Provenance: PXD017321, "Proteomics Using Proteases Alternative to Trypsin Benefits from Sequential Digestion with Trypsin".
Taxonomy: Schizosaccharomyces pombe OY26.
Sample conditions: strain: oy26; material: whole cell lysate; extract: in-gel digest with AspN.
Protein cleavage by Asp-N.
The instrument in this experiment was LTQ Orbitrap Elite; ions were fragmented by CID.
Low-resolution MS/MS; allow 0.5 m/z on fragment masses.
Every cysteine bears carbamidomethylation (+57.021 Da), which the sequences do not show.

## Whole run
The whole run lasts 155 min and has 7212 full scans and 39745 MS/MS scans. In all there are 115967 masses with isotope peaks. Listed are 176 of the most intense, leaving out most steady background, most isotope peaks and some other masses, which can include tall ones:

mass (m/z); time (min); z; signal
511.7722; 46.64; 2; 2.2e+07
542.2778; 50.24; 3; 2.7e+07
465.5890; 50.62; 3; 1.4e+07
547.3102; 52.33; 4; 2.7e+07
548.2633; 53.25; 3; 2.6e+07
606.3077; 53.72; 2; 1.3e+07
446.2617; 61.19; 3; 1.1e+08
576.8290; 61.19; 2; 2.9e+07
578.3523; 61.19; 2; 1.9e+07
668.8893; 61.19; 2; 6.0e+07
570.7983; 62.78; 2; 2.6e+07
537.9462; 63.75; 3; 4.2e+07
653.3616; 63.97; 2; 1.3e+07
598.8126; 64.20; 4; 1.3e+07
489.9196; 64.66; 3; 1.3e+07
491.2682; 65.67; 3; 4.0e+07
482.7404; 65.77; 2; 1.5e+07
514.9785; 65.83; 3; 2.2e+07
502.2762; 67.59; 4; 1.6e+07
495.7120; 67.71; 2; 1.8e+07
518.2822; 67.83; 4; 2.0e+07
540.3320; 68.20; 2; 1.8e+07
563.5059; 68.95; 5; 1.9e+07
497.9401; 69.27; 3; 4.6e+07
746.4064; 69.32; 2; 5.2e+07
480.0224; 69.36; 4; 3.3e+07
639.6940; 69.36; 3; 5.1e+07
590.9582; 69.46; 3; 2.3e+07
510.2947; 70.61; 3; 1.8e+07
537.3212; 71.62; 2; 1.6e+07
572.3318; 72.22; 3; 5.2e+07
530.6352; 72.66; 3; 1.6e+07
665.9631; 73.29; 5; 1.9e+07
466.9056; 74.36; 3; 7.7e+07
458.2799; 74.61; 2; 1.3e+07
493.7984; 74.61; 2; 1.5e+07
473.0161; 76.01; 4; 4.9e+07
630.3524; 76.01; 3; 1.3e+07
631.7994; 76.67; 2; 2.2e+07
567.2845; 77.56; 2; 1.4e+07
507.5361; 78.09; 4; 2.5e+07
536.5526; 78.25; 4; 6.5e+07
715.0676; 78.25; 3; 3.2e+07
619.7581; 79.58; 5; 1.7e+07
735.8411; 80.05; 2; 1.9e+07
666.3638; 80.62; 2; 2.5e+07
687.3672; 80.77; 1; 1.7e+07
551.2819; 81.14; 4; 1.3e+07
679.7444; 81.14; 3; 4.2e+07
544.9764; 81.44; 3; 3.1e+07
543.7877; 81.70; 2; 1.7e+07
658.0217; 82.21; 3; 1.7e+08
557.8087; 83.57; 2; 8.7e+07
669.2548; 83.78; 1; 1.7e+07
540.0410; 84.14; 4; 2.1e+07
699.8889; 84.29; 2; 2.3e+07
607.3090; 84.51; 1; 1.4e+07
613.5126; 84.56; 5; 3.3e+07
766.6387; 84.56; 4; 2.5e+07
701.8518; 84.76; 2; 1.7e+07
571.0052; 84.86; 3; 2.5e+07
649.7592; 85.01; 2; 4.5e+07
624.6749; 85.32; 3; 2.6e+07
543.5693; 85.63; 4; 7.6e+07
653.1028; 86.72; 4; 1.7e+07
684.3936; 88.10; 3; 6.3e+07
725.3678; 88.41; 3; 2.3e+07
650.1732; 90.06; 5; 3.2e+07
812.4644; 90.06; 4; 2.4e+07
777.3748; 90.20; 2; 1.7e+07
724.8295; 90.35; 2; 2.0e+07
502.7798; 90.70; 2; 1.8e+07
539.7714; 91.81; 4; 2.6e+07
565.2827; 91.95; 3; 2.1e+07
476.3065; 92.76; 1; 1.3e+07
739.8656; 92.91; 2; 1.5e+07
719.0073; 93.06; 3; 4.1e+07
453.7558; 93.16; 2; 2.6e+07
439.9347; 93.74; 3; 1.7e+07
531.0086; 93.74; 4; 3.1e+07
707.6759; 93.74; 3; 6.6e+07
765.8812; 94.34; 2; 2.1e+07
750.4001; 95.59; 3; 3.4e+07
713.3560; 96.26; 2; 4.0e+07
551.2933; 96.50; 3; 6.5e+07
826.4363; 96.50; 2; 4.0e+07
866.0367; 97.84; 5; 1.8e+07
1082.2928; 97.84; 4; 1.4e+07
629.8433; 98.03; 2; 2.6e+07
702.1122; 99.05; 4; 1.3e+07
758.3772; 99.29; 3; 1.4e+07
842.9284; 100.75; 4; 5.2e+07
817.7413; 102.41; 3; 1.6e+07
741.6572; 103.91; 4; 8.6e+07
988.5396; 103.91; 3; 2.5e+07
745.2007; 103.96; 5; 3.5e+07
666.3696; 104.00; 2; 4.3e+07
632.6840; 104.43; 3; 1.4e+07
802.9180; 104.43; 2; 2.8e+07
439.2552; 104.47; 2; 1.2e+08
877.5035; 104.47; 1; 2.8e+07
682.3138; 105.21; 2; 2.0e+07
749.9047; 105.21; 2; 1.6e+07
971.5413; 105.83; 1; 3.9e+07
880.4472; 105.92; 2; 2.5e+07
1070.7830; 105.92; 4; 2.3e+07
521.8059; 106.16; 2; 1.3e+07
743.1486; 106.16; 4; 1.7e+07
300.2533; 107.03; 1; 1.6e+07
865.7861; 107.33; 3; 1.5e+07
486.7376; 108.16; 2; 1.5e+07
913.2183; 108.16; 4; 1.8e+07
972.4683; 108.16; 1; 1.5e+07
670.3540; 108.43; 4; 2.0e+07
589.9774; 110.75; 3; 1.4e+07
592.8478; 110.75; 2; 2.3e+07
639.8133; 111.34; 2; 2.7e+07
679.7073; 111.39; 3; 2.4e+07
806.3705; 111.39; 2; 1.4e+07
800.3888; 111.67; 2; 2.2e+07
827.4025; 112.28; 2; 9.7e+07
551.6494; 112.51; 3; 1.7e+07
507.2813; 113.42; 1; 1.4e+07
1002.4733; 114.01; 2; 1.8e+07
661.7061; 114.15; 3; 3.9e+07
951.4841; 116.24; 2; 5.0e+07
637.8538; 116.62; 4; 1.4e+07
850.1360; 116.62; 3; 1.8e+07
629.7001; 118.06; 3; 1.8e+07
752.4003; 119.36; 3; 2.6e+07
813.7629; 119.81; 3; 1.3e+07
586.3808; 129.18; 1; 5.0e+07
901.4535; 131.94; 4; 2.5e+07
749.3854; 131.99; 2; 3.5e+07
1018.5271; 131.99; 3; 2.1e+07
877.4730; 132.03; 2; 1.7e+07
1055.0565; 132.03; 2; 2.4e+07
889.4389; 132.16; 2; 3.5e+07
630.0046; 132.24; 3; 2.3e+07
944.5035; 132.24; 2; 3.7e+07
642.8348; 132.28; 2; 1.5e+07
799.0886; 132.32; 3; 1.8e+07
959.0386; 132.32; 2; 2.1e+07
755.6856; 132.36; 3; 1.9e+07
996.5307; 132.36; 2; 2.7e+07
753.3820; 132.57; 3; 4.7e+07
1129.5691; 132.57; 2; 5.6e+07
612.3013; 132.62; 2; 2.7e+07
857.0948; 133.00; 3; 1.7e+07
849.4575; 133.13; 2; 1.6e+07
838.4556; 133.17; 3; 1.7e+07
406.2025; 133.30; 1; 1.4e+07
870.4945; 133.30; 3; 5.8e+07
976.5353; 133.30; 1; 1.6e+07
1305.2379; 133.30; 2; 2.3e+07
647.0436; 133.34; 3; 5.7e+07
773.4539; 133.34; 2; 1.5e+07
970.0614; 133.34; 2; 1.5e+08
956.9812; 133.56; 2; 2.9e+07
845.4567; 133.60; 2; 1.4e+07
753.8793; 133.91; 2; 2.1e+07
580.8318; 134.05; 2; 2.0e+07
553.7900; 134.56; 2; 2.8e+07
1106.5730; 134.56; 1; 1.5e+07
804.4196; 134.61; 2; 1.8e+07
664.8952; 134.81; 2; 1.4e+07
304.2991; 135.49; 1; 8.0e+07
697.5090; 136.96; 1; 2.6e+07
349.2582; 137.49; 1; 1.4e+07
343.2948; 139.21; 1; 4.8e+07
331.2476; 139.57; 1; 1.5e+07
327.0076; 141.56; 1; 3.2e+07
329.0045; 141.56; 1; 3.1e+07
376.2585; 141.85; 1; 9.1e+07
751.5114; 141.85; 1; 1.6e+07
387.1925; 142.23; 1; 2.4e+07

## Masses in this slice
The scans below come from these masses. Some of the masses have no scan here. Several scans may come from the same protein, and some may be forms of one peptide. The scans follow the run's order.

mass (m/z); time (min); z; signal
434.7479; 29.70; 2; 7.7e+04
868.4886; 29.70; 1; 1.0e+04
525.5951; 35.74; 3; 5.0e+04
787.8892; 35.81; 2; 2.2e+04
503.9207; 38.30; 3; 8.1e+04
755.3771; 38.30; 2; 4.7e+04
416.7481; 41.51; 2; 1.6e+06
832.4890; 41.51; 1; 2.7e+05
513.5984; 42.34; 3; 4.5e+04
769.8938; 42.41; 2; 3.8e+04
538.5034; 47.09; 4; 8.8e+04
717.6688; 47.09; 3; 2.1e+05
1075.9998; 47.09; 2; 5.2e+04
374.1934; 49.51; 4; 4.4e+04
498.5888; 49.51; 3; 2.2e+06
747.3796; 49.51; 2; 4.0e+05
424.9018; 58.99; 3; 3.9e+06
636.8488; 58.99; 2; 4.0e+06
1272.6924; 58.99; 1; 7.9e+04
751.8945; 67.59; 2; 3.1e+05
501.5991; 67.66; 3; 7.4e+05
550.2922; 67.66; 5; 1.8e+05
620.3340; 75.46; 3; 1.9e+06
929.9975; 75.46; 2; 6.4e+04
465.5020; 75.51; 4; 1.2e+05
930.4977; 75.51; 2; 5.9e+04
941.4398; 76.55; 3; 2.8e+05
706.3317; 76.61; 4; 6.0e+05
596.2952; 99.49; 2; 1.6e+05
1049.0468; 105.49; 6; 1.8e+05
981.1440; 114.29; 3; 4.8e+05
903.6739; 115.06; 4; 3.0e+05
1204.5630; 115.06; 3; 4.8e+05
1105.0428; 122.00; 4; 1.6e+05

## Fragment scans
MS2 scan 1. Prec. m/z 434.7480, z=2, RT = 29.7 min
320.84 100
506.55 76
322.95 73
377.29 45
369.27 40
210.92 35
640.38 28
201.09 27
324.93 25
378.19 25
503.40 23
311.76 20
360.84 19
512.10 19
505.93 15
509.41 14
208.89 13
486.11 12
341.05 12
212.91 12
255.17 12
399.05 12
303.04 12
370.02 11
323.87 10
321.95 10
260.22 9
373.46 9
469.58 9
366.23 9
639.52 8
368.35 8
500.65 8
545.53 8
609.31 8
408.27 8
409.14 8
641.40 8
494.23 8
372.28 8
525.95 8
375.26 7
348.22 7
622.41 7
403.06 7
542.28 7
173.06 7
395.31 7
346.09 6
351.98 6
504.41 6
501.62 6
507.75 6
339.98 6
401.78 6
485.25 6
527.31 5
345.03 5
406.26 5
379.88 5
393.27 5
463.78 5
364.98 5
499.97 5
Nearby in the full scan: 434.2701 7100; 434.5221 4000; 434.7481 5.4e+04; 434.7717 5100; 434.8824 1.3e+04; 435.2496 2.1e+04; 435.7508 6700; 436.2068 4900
Best match: DIHKDKL, probability 0.95
Protein: Iron-sulfur cluster biogenesis chaperone, mitochondrial (ssc1, P22774)
Identified fragments: a2 201.09, y2 260.22, y5++ 320.84, b3-H2O 348.22, b3 366.23, b6++ 369.27, y3 375.26, y6++ 377.29, y4-H2O 485.25, b4 494.23, y4 503.40, y4 iso1 504.41, b5 609.31, y5-H2O 622.41, y5 640.38, y5 iso1 641.40

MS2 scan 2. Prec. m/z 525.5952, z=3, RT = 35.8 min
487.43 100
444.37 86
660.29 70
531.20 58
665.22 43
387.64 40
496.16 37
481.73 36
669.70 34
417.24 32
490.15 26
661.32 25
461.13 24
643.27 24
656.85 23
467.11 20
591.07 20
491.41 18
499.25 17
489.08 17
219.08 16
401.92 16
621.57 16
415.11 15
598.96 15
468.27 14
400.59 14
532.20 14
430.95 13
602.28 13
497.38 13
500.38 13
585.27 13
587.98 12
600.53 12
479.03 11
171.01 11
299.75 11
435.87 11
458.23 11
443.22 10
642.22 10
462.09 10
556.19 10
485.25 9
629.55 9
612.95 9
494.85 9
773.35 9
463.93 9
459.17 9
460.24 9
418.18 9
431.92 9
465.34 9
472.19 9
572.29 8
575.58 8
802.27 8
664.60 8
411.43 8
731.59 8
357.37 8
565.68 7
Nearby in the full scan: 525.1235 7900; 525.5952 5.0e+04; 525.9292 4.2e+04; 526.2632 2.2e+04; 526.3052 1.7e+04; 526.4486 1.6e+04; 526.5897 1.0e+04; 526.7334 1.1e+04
Best match: DMARKEAIENGNRA, probability 0.99
Protein: Iron-sulfur cluster biogenesis chaperone, mitochondrial (ssc1, P22774)
Identified fragments: a2 219.08, y7++ 387.64, b7++ 401.92, y4 417.24, y4 iso1 418.18, b8++ 458.23, y9++ or y13+++ 487.43, b13+++ 496.16, y5 531.20, y5 iso1 532.20, b5-NH3 585.27, b5 602.28, y11++ 629.55, y6-NH3 643.27, y6 660.29, y6 iso1 661.32, b12++ or y12++ 665.22, b6 731.59, y7 773.35, b7 802.27

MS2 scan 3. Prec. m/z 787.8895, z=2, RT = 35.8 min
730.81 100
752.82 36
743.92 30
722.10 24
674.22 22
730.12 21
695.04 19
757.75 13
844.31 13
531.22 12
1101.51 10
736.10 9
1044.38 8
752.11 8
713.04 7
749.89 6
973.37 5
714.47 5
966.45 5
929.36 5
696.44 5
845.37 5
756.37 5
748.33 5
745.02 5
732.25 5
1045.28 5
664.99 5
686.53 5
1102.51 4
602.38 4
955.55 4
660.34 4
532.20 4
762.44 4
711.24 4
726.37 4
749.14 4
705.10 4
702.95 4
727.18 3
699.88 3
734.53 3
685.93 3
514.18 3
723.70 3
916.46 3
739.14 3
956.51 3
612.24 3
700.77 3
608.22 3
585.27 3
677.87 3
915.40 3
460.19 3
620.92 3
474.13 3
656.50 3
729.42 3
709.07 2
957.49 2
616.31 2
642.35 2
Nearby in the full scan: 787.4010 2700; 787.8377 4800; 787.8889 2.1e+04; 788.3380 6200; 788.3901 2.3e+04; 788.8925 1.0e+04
Best match: DMARKEAIENGNRA, probability 0.99
Protein: Iron-sulfur cluster biogenesis chaperone, mitochondrial (ssc1, P22774)
Identified fragments: b4 474.13, y5-NH3 514.18, y5 531.22, y5 iso1 532.20, b5-NH3 585.27, y6 660.34, y13++ 730.81, y8 844.31, y8 iso1 845.37, b8 915.40, y9 973.37, b9 1044.38, b9 iso1 1045.28, y10 1101.51, y10 iso1 1102.51

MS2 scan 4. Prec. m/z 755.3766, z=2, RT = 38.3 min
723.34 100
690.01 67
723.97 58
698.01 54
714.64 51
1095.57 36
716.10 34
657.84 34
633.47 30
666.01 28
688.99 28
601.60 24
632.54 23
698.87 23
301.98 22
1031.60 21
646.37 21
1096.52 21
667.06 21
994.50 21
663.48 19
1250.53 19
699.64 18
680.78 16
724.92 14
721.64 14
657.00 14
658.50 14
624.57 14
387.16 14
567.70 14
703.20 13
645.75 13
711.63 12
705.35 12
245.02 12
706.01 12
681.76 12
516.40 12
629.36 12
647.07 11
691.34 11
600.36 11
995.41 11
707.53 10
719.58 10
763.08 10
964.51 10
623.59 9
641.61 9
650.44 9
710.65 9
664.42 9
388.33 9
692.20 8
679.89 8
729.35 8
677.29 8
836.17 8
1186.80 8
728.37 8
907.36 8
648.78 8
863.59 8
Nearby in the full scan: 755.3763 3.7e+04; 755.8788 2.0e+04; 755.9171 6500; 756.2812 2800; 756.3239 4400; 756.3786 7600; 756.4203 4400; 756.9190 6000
Best match: DEGITSEDM[+15.9949]KKKI, probability 0.99
Protein: Iron-sulfur cluster biogenesis chaperone, mitochondrial (ssc1, P22774)
Identified fragments: b2 245.02, b3 301.98, a4 387.16, y4 516.40, y11++ 633.47, y5-NH3 646.37, y5 663.48, y5 iso1 664.42, b12++ 690.01, y12++ 698.01, y7 907.36, y8 994.50, y8 iso1 995.41, y9 1095.57, y9 iso1 1096.52, b11 1250.53

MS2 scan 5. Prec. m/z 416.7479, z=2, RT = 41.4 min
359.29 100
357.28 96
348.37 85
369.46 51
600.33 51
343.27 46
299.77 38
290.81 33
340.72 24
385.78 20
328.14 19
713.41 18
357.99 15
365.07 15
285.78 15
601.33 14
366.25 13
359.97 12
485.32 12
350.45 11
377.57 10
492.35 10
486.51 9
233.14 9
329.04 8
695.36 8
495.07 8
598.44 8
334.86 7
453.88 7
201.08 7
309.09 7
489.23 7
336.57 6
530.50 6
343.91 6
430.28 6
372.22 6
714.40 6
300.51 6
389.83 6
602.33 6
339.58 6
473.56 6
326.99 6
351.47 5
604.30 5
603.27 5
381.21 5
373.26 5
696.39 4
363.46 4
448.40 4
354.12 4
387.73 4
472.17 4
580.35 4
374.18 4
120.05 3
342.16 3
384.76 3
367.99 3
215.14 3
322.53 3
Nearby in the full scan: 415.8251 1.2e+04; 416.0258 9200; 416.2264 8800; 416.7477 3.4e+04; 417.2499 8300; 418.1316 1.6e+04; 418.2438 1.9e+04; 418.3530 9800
Best match: DLRSKIT, probability 0.95
Protein: Iron-sulfur cluster biogenesis chaperone, mitochondrial (ssc1, P22774)
Identified fragments: y1 120.05, a2 201.08, y2-H2O 215.14, y2 233.14, y6-H2O++ 350.45, a3 357.28, y6++ 359.29, y4-H2O 430.28, y4 448.40, b4 472.17, b5 600.33, b5 iso1 601.33, y5 604.30, b6-H2O 695.36, b6 713.41, b6 iso1 714.40

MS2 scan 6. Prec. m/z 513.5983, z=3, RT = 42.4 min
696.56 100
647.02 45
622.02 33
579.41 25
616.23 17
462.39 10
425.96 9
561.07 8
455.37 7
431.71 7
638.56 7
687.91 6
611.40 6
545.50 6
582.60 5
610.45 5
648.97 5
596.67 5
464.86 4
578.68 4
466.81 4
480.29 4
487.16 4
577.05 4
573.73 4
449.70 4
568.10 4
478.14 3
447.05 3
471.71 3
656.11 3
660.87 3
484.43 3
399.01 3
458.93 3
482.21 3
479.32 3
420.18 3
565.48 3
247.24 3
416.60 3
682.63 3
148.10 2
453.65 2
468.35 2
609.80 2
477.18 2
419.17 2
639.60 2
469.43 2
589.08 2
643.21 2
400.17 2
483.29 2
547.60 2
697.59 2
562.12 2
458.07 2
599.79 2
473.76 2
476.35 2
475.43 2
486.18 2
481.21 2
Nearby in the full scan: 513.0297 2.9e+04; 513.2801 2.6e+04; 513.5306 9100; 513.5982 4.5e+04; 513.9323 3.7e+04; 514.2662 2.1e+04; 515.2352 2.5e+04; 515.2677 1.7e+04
Best match: DIHKDKLDQQAVE, probability 0.99
Protein: Iron-sulfur cluster biogenesis chaperone, mitochondrial (ssc1, P22774)
Identified fragments: y1 148.10, y2 247.24, b7++ 425.96, b11++ 647.02, b12++ 696.56

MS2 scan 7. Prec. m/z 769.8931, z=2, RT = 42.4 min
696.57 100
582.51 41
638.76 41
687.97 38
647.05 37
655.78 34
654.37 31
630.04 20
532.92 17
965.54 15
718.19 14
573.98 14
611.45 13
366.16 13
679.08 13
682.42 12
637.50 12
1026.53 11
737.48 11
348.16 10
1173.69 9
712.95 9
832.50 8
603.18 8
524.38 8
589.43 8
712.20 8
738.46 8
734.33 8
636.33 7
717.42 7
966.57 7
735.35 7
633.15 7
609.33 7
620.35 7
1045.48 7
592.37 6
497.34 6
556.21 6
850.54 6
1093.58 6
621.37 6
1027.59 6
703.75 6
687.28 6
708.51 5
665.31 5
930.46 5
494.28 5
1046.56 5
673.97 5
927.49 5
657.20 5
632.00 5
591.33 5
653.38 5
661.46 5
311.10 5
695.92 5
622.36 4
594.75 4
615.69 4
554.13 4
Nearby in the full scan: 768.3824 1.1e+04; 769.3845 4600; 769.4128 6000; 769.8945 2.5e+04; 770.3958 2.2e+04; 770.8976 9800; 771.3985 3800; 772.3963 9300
Against scan 1, this peptide measures about 670.29 Da heavier. The peaks in common include scan 1's b3, b4 and b5. Shifted by that mass, divided by the ion's charge: that scan's y2 to 930.46 (y8 here), y3 to 1045.48 (y9 here), y4 to 1173.69 (y10 here), y5++ to 655.78 (y11++ here).
Best match: DIHKDKLDQQAVE, probability 0.99
Protein: Iron-sulfur cluster biogenesis chaperone, mitochondrial (ssc1, P22774)
Identified fragments: b3-H2O 348.16, b3 366.16, b4 494.28, y5-H2O 556.21, b5-H2O 591.33, b5-NH3 592.37, b5 609.33, b10++ 611.45, b11++ or y11-H2O++ 647.05, y11++ 655.78, b12++ 696.57, b6 737.48, b7-H2O 832.50, b7 850.54, y8 930.46, b8 965.54, b8 iso1 966.57, y9 1045.48, y9 iso1 1046.56, b9 1093.58, y10 1173.69

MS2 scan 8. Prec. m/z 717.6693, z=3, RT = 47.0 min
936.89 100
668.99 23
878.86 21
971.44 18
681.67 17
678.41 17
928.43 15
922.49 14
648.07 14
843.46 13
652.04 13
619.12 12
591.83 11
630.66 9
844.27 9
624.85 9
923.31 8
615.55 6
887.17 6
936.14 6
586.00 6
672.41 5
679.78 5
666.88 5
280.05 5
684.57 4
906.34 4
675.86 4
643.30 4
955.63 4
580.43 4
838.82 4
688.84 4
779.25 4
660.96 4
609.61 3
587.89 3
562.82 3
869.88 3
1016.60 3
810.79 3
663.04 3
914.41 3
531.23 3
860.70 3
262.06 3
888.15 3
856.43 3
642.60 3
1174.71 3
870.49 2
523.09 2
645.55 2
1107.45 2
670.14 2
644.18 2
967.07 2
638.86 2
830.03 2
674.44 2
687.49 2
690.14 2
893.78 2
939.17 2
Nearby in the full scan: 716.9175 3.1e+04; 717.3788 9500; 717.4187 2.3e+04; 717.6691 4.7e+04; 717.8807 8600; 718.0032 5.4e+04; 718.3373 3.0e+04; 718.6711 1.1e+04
Best match: DMARKEAIENGNRAESVCT, probability 0.90
Protein: Iron-sulfur cluster biogenesis chaperone, mitochondrial (ssc1, P22774)
Identified fragments: y2-H2O 262.06, y2 280.05, b16+++ 591.83, y11++ 619.12, b17+++ 624.85, b15++ 843.46, b17++ 936.89, y10 1107.45

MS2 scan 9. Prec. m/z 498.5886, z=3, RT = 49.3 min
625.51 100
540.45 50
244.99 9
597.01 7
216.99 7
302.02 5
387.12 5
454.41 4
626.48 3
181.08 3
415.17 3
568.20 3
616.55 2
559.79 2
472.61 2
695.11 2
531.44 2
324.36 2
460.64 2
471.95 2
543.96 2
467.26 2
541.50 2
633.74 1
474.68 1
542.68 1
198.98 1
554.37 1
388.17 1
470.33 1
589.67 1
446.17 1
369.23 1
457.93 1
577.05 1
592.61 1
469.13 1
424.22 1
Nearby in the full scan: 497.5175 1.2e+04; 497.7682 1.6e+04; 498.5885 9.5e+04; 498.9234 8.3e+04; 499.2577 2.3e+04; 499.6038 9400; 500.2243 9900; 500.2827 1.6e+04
Relative to scan 4, the neutral mass is about 15.99 Da lighter. The peaks in common include that scan's b2 and b3. Moved by the same mass, divided by the ion's charge: scan 4's y11++ to 625.51.
Best match: DEGITSEDMKKKI, probability 0.99
Protein: Iron-sulfur cluster biogenesis chaperone, mitochondrial (ssc1, P22774)
Identified fragments: a2 216.99, b2 244.99, b3 302.02, a4 387.12, b4 415.17, y9++ 540.45, y10++ 597.01, y11++ 625.51

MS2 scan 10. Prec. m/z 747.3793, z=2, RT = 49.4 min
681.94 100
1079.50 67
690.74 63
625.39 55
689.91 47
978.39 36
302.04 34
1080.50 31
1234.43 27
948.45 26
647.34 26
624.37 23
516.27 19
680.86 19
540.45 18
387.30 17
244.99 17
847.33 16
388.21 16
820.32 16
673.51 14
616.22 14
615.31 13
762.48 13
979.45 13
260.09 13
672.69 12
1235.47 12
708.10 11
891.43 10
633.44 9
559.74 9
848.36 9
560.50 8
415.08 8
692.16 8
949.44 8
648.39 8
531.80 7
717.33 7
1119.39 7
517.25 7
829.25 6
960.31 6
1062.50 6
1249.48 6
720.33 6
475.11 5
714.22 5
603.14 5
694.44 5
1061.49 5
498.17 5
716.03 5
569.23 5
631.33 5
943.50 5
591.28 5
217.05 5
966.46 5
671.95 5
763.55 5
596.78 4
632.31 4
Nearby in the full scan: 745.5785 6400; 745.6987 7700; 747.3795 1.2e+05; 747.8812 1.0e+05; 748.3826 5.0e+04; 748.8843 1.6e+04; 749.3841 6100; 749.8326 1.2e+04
Same neutral mass as scan 9, at another charge and at about the same time. Recurring here: scan 9's b2, b3, b4, y9++, y10++ and y11++.
Best match: DEGITSEDMKKKI, probability 0.99
Protein: Iron-sulfur cluster biogenesis chaperone, mitochondrial (ssc1, P22774)
Identified fragments: a2 217.05, b2 244.99, y2 260.09, b3 302.04, a4 387.30, b4 415.08, b5-H2O 498.17, y4 or b5 516.27, y9++ 540.45, y10++ 596.78, b6 603.14, y11-H2O++ 616.22, y11++ 625.39, y5 647.34, y5 iso1 648.39, y12-H2O++ 680.86, b12++ 681.94, y12++ 689.91, b7-H2O 714.22, y6 762.48, y6 iso1 763.55, b8-H2O 829.25, b8 847.33, b8 iso1 848.36, y7 891.43, y8 978.39, y8 iso1 979.45, y9-H2O 1061.49, y9-NH3 1062.50, y9 1079.50, y9 iso1 1080.50, b11 1234.43, b11 iso1 1235.47, y11 1249.48

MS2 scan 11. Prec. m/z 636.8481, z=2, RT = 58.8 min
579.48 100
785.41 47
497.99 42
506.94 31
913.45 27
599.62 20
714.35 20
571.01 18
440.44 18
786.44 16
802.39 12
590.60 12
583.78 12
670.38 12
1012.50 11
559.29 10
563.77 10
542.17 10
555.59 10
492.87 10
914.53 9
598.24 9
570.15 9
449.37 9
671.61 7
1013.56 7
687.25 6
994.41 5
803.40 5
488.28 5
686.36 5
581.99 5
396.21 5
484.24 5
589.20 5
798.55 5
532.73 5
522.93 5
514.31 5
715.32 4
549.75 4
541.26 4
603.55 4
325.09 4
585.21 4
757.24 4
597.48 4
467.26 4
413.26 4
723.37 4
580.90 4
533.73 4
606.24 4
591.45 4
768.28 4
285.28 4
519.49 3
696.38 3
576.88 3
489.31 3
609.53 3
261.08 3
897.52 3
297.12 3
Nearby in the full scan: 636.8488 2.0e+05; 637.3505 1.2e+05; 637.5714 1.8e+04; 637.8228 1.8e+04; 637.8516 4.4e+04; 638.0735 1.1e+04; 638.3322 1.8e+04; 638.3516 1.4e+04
Best match: DLRETVAKVNAG, probability 0.99
Protein: Iron-sulfur cluster biogenesis chaperone, mitochondrial (ssc1, P22774)
Identified fragments: y3 261.08, y5 488.28, b9-H2O++ 497.99, b9++ 506.94, b4 514.31, y6-H2O 541.26, y6-NH3 542.17, y6 559.29, b10++ 563.77, y11++ 579.48, b5-NH3 598.24, a6 686.36, b6-H2O 696.38, b6 714.35, b6 iso1 715.32, b7-NH3 768.28, b7 785.41, b7 iso1 786.44, b8 913.45, b8 iso1 914.53, b9 1012.50, b9 iso1 1013.56

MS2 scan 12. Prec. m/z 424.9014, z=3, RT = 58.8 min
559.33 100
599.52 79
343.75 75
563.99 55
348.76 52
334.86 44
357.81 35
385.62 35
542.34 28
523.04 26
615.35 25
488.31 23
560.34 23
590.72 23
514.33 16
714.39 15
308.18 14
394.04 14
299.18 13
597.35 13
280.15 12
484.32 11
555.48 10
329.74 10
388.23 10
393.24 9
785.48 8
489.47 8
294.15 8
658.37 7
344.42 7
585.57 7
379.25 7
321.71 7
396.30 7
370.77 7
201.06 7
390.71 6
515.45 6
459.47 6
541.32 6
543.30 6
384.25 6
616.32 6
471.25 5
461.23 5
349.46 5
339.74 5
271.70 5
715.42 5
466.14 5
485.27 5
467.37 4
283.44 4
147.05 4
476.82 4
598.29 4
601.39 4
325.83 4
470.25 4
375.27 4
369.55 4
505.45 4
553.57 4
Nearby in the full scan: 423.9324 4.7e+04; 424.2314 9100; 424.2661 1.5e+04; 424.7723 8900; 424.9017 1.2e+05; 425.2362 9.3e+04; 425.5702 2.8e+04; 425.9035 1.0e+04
The same neutral mass as scan 11, in a different charge state and at about the same time. Shared peaks include that scan's b4, b6, b7, b10++, y5 and y6.
Best match: DLRETVAKVNAG, probability 0.99
Protein: Iron-sulfur cluster biogenesis chaperone, mitochondrial (ssc1, P22774)
Identified fragments: y2 147.05, y6++ 280.15, b5++ 308.18, y7++ 329.74, b6-H2O++ or y10+++ 348.76, b6++ 357.81, b7++ 393.24, y5-NH3 471.25, y5 488.31, y5 iso1 489.47, b4 514.33, b4 iso1 515.45, y10++ 523.04, y6-NH3 542.34, y6-NH3 iso1 543.30, y6 559.33, y6 iso1 560.34, b10++ 563.99, b5-H2O 597.35, b11++ 599.52, b5 615.35, b5 iso1 616.32, y7 658.37, b6 714.39, b6 iso1 715.42, b7 785.48

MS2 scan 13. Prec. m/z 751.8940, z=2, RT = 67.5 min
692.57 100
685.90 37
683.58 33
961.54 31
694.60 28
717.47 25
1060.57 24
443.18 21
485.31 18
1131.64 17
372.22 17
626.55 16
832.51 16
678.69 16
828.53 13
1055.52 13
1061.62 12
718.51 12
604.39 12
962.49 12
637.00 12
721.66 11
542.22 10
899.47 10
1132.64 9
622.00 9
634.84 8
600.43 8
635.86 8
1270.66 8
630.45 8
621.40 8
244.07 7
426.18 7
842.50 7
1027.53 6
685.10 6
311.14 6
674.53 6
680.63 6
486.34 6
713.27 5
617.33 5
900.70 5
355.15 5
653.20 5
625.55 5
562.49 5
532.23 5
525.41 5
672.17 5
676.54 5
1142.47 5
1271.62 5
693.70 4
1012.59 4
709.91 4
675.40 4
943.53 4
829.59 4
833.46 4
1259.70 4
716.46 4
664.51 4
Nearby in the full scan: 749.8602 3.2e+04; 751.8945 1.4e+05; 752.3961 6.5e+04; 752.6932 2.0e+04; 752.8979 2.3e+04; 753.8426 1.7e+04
Relative to scan 5, this peptide measures about 670.29 Da heavier. Shared peaks include that scan's y5. Moved by the same mass, divided by the ion's charge: scan 5's b4 to 1142.47 (b10 here), b5 to 1270.66 (b11 here), y6++ to 694.60 (y12++ here).
Best match: DQQAVEDLRSKIT, probability 0.99
Protein: Iron-sulfur cluster biogenesis chaperone, mitochondrial (ssc1, P22774)
Identified fragments: b2 244.07, b3-NH3 355.15, b3 372.22, b4-NH3 426.18, b4 443.18, b5 542.22, y5 604.39, y11-H2O++ 621.40, y11++ 630.45, b6-H2O 653.20, b12-H2O++ 683.58, b12++ 692.57, y12++ 694.60, y6 717.47, y6 iso1 718.51, y7 832.51, y7 iso1 833.46, b8 899.47, y8-H2O 943.53, y8 961.54, y8 iso1 962.49, a9 1027.53, b9 1055.52, y9 1060.57, y9 iso1 1061.62, y10 1131.64, y10 iso1 1132.64, b10 1142.47, y11 1259.70, b11 1270.66, b11 iso1 1271.62

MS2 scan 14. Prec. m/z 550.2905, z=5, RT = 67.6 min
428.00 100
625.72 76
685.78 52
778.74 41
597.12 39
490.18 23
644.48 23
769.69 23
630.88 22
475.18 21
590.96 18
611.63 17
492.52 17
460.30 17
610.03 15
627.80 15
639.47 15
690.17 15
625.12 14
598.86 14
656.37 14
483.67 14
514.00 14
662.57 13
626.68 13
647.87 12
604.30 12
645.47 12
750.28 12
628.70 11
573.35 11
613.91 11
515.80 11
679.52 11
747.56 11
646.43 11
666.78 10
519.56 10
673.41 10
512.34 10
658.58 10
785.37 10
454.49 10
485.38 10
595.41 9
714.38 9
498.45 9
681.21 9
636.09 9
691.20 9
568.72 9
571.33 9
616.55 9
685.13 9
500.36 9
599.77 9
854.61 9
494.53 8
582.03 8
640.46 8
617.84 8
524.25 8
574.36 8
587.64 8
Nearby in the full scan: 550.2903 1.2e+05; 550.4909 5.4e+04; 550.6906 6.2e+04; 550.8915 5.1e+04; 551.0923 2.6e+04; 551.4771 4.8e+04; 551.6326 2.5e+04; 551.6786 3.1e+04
Best match: DLRETVAKVNAGDEGITSEDMKKKI, probability 0.90
Protein: Iron-sulfur cluster biogenesis chaperone, mitochondrial (ssc1, P22774)
Identified fragments: y11++ 625.72, b12++ 627.80, b13++ 685.78, b6 714.38, y13++ 747.56, b15++ 778.74, b7 785.37

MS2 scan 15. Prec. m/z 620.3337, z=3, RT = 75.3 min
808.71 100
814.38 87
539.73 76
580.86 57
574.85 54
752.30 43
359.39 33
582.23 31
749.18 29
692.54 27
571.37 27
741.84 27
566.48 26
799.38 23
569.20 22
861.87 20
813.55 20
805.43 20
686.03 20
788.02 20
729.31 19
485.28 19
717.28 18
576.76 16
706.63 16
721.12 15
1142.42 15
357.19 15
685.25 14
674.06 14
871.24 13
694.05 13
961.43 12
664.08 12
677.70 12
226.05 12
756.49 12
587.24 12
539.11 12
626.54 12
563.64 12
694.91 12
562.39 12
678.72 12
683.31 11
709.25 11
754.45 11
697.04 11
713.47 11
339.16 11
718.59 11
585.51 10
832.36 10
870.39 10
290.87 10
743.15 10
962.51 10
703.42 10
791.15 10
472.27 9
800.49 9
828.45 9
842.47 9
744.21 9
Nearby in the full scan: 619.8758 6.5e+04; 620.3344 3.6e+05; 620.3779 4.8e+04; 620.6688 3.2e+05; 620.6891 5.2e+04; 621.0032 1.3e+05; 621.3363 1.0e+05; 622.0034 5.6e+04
Relative to scan 13, the neutral mass is about 356.21 Da heavier. Shared peaks include scan 13's y6, y7 and y8. Moved by the same mass, divided by the ion's charge: scan 13's b4 to 799.38 (b7 here), y11++ to 808.71 (y14++ here).
Best match: DKLDQQAVEDLRSKIT, probability 0.99
Protein: Iron-sulfur cluster biogenesis chaperone, mitochondrial (ssc1, P22774)
Identified fragments: b2-H2O 226.05, b3-H2O 339.16, b3 357.19, y6++ 359.39, b4 472.27, y14+++ 539.73, y10++ 566.48, b15+++ 580.86, y15+++ or b5-H2O 582.23, b12++ 706.63, y6 717.28, y13++ 752.30, b7 799.38, b7 iso1 800.49, y14++ 808.71, b14++ 814.38, y7 832.36, y8 961.43, y8 iso1 962.51, b10 1142.42

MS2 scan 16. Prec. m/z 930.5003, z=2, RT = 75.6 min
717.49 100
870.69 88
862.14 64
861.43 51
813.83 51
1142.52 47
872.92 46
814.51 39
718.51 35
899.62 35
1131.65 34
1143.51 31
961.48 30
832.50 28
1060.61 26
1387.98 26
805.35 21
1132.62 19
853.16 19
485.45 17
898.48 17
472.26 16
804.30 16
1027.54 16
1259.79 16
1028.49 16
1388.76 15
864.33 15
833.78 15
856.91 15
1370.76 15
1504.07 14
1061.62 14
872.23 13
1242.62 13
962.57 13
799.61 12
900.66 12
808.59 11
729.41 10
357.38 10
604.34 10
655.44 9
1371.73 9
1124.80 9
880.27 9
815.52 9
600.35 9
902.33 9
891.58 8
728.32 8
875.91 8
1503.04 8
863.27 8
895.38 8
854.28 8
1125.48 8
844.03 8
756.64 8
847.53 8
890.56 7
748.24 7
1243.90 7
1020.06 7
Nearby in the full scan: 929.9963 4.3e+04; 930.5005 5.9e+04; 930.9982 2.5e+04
Best match: DKLDQQAVEDLRSKIT at M+1, probability 0.99
Protein: Iron-sulfur cluster biogenesis chaperone, mitochondrial (ssc1, P22774)
Identified fragments: b4 472.26, b5 600.35, y5 604.34, y6 717.49, y6 iso1 718.51, b6 728.32, y14-H2O++ or b7 799.61, y14++ 808.59, y7 832.50, b15++ 870.69, y15++ 872.92, b8 898.48, y8 961.48, y8 iso1 962.57, b9 1027.54, y9 1060.61, y9 iso1 1061.62, b10-NH3 1125.48, y10 1131.65, y10 iso1 1132.62, b10 1142.52, b10 iso1 1143.51, y11 1259.79, y12-NH3 1370.76, y12-NH3 iso1 1371.73

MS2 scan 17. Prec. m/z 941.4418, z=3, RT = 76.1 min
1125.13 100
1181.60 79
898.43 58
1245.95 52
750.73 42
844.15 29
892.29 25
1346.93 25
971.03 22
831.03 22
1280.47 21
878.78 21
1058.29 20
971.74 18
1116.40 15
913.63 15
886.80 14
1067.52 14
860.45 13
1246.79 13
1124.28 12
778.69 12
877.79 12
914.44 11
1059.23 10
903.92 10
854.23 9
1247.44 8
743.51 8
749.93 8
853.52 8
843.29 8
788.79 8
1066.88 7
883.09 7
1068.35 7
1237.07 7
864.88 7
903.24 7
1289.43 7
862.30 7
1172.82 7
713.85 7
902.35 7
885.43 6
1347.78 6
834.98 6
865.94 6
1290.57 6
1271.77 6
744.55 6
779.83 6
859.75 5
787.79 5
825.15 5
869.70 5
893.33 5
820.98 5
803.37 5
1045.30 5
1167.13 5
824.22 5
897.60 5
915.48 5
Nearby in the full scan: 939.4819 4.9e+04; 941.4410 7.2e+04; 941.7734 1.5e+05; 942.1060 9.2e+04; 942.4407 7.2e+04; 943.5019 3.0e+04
Best match: DMARKEAIENGNRAESVCTDIESNL, probability 0.90
Protein: Iron-sulfur cluster biogenesis chaperone, mitochondrial (ssc1, P22774)
Identified fragments: b13++ 743.51, b22+++ 831.03, b16++ 886.80, b22++ 1245.95

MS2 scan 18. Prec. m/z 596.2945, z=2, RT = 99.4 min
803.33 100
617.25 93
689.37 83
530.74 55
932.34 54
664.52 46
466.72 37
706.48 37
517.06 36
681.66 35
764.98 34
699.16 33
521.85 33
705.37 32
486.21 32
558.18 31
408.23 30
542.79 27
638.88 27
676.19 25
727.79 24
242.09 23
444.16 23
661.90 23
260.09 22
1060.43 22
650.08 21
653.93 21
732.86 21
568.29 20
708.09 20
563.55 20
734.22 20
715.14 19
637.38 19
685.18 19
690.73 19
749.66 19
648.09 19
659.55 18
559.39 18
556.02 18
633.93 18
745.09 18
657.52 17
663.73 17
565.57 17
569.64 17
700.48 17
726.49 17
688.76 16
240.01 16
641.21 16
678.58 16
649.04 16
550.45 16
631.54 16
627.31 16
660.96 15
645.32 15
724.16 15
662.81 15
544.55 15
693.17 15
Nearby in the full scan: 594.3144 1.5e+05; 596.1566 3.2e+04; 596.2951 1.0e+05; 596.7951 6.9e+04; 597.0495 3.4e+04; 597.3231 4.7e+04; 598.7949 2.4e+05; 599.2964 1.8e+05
Best match: DRLTMWEQL, probability 0.99
Protein: Uncharacterized protein C119.09c (SPBC119.09c, O42901)
Identified fragments: y2-H2O 242.09, y2 260.09, b7++ 466.72, b4 486.21, b8++ 530.74, b5 617.25, b6 803.33, b7 932.34, b8 1060.43

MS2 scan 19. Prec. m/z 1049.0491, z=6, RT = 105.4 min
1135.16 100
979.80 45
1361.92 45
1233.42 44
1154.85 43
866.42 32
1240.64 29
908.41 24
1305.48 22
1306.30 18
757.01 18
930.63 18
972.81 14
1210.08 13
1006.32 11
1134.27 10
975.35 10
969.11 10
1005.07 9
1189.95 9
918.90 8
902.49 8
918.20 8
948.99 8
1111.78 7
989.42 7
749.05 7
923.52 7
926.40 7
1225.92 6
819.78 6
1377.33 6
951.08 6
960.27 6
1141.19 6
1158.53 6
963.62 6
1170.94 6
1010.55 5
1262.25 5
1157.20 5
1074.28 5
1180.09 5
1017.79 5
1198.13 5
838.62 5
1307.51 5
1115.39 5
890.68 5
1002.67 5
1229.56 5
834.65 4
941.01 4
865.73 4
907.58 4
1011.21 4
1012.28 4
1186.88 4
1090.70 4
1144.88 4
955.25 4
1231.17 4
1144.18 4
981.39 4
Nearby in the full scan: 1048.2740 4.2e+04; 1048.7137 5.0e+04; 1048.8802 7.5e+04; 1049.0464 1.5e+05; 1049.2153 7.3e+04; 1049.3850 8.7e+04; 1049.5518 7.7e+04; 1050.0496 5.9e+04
Best match: unidentified

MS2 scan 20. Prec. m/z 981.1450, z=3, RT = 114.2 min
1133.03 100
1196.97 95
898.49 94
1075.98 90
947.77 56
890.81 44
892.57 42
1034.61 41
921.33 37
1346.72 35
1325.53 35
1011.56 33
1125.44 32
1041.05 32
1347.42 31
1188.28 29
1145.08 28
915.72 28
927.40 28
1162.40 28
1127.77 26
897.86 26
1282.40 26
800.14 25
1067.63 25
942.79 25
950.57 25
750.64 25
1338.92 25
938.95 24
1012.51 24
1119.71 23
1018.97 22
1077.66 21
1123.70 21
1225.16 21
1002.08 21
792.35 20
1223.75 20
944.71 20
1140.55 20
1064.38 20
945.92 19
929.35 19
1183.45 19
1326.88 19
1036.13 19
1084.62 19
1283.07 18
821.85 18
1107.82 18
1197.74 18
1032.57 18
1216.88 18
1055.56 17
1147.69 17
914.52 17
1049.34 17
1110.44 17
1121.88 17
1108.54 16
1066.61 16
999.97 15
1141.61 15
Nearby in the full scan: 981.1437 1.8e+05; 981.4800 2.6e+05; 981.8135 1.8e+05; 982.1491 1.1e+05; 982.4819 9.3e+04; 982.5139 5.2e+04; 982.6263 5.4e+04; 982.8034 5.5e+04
Best match: DEIQQLSLKVFESVYKNQNQGNESSG, probability 0.99
Protein: Iron-sulfur cluster biogenesis chaperone, mitochondrial (ssc1, P22774)
Identified fragments: y8 792.35, b15++ 890.81, b8 927.40, b17++ 1011.56, y10 1034.61, b9 1055.56, y19++ 1064.38, b18++ 1075.98, b19++ 1133.03, y11 1162.40, b20++ 1196.97, b21++ 1225.16, b22++ 1282.40, y12 1325.53, b23++ 1346.72

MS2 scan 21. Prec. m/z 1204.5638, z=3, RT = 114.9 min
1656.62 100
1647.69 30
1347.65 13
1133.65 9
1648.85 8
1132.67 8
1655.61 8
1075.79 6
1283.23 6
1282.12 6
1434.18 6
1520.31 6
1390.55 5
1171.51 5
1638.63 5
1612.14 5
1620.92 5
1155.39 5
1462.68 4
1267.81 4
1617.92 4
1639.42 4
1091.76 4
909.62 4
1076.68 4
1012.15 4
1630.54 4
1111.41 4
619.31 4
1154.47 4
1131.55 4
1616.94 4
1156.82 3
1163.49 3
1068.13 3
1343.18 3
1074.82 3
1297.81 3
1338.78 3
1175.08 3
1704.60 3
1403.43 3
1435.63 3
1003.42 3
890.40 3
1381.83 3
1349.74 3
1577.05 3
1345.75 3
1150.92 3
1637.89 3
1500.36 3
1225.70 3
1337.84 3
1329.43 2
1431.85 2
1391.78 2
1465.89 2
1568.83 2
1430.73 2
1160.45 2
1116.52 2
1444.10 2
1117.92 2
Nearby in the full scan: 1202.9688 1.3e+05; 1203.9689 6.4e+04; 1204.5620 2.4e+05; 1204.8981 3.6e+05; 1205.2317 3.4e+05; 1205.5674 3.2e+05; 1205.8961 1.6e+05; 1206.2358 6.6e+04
Compared with scan 20, this peptide measures about 670.26 Da heavier. Recurring here: scan 20's b18++, b19++ and b22++.
Best match: DEIQQLSLKVFESVYKNQNQGNESSGDNSAPEG, probability 0.90
Protein: Iron-sulfur cluster biogenesis chaperone, mitochondrial (ssc1, P22774)
Identified fragments: b18++ 1075.79, b19++ 1132.67, y12 1163.49, b22++ 1282.12, y25++ 1343.18, b12 1430.73, b12 iso1 1431.85, b14 1616.94, b14 iso1 1617.92, b30-NH3++ 1647.69

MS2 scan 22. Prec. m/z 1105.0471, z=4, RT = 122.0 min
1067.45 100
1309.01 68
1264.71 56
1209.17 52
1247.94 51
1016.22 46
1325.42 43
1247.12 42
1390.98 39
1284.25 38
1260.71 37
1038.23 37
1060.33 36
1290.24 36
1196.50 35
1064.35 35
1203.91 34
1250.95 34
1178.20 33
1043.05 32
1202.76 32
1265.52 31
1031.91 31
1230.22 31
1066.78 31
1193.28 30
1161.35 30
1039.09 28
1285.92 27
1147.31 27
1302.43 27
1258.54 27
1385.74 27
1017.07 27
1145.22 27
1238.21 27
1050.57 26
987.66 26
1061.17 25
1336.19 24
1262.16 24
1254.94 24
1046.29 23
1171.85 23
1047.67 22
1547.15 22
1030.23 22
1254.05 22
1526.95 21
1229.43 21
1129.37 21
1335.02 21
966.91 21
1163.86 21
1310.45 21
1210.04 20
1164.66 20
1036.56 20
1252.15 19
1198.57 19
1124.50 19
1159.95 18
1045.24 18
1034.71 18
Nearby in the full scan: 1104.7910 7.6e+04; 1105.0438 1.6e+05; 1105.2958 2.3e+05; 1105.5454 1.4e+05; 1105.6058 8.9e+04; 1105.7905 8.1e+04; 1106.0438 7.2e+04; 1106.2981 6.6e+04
Best match: DEGITSEDMKKKIDEIQQLSLKVFESVYKNQNQGNESSG at M+1, probability 0.80 or another sequence or form, probability 0.20
Protein: Iron-sulfur cluster biogenesis chaperone, mitochondrial (ssc1, P22774), if the peptide is right
Identified fragments: b18++ 1045.24, y19++ 1064.35, b20++ 1145.22, b31+++ 1209.17, b34+++ 1309.01, y12 1325.42

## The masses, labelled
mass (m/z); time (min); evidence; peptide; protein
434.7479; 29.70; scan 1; DIHKDKL; ssc1
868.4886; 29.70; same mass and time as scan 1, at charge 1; DIHKDKL; ssc1
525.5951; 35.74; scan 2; DMARKEAIENGNRA; ssc1
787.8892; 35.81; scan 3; DMARKEAIENGNRA; ssc1
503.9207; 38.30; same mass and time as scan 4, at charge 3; DEGITSEDM[+15.9949]KKKI; ssc1
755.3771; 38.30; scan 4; DEGITSEDM[+15.9949]KKKI; ssc1
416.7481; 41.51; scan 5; DLRSKIT; ssc1
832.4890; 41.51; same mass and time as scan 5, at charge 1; DLRSKIT; ssc1
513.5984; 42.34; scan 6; DIHKDKLDQQAVE; ssc1
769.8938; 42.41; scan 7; DIHKDKLDQQAVE; ssc1
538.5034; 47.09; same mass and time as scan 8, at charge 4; DMARKEAIENGNRAESVCT; ssc1
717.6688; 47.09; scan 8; DMARKEAIENGNRAESVCT; ssc1
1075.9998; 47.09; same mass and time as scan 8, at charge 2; DMARKEAIENGNRAESVCT; ssc1
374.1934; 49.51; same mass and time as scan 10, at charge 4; DEGITSEDMKKKI; ssc1
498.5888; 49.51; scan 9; DEGITSEDMKKKI; ssc1
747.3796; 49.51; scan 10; DEGITSEDMKKKI; ssc1
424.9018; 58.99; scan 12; DLRETVAKVNAG; ssc1
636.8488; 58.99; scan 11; DLRETVAKVNAG; ssc1
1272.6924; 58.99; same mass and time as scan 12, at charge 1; DLRETVAKVNAG; ssc1
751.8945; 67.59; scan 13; DQQAVEDLRSKIT; ssc1
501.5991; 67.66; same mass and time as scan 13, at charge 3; DQQAVEDLRSKIT; ssc1
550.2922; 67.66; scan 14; DLRETVAKVNAGDEGITSEDMKKKI; ssc1
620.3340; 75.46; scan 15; DKLDQQAVEDLRSKIT; ssc1
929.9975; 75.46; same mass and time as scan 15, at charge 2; DKLDQQAVEDLRSKIT; ssc1
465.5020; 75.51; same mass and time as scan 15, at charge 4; DKLDQQAVEDLRSKIT; ssc1
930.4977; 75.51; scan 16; DKLDQQAVEDLRSKIT at M+1; ssc1
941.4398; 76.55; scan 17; DMARKEAIENGNRAESVCTDIESNL; ssc1
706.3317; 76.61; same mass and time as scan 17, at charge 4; DMARKEAIENGNRAESVCTDIESNL; ssc1
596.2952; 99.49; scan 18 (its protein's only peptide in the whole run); DRLTMWEQL; SPBC119.09c (rests on one peptide)
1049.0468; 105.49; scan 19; not assigned; -
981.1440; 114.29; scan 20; DEIQQLSLKVFESVYKNQNQGNESSG; ssc1
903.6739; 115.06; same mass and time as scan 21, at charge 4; DEIQQLSLKVFESVYKNQNQGNESSGDNSAPEG; ssc1
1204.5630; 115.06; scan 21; DEIQQLSLKVFESVYKNQNQGNESSGDNSAPEG; ssc1
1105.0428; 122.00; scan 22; DEGITSEDMKKKIDEIQQLSLKVFESVYKNQNQGNESSG at M+1 (uncertain); ssc1, if the peptide is right

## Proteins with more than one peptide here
- Scans 1, 2, 3, 4, 5, 6, 7, 8, 9, 10, 11, 12, 13, 14, 15, 16, 17, 20 and 21: 13 peptides of Iron-sulfur cluster biogenesis chaperone, mitochondrial (ssc1, P22774). These scans cover residues 569-671 of its 674 residues. Scan 22 may belong here too.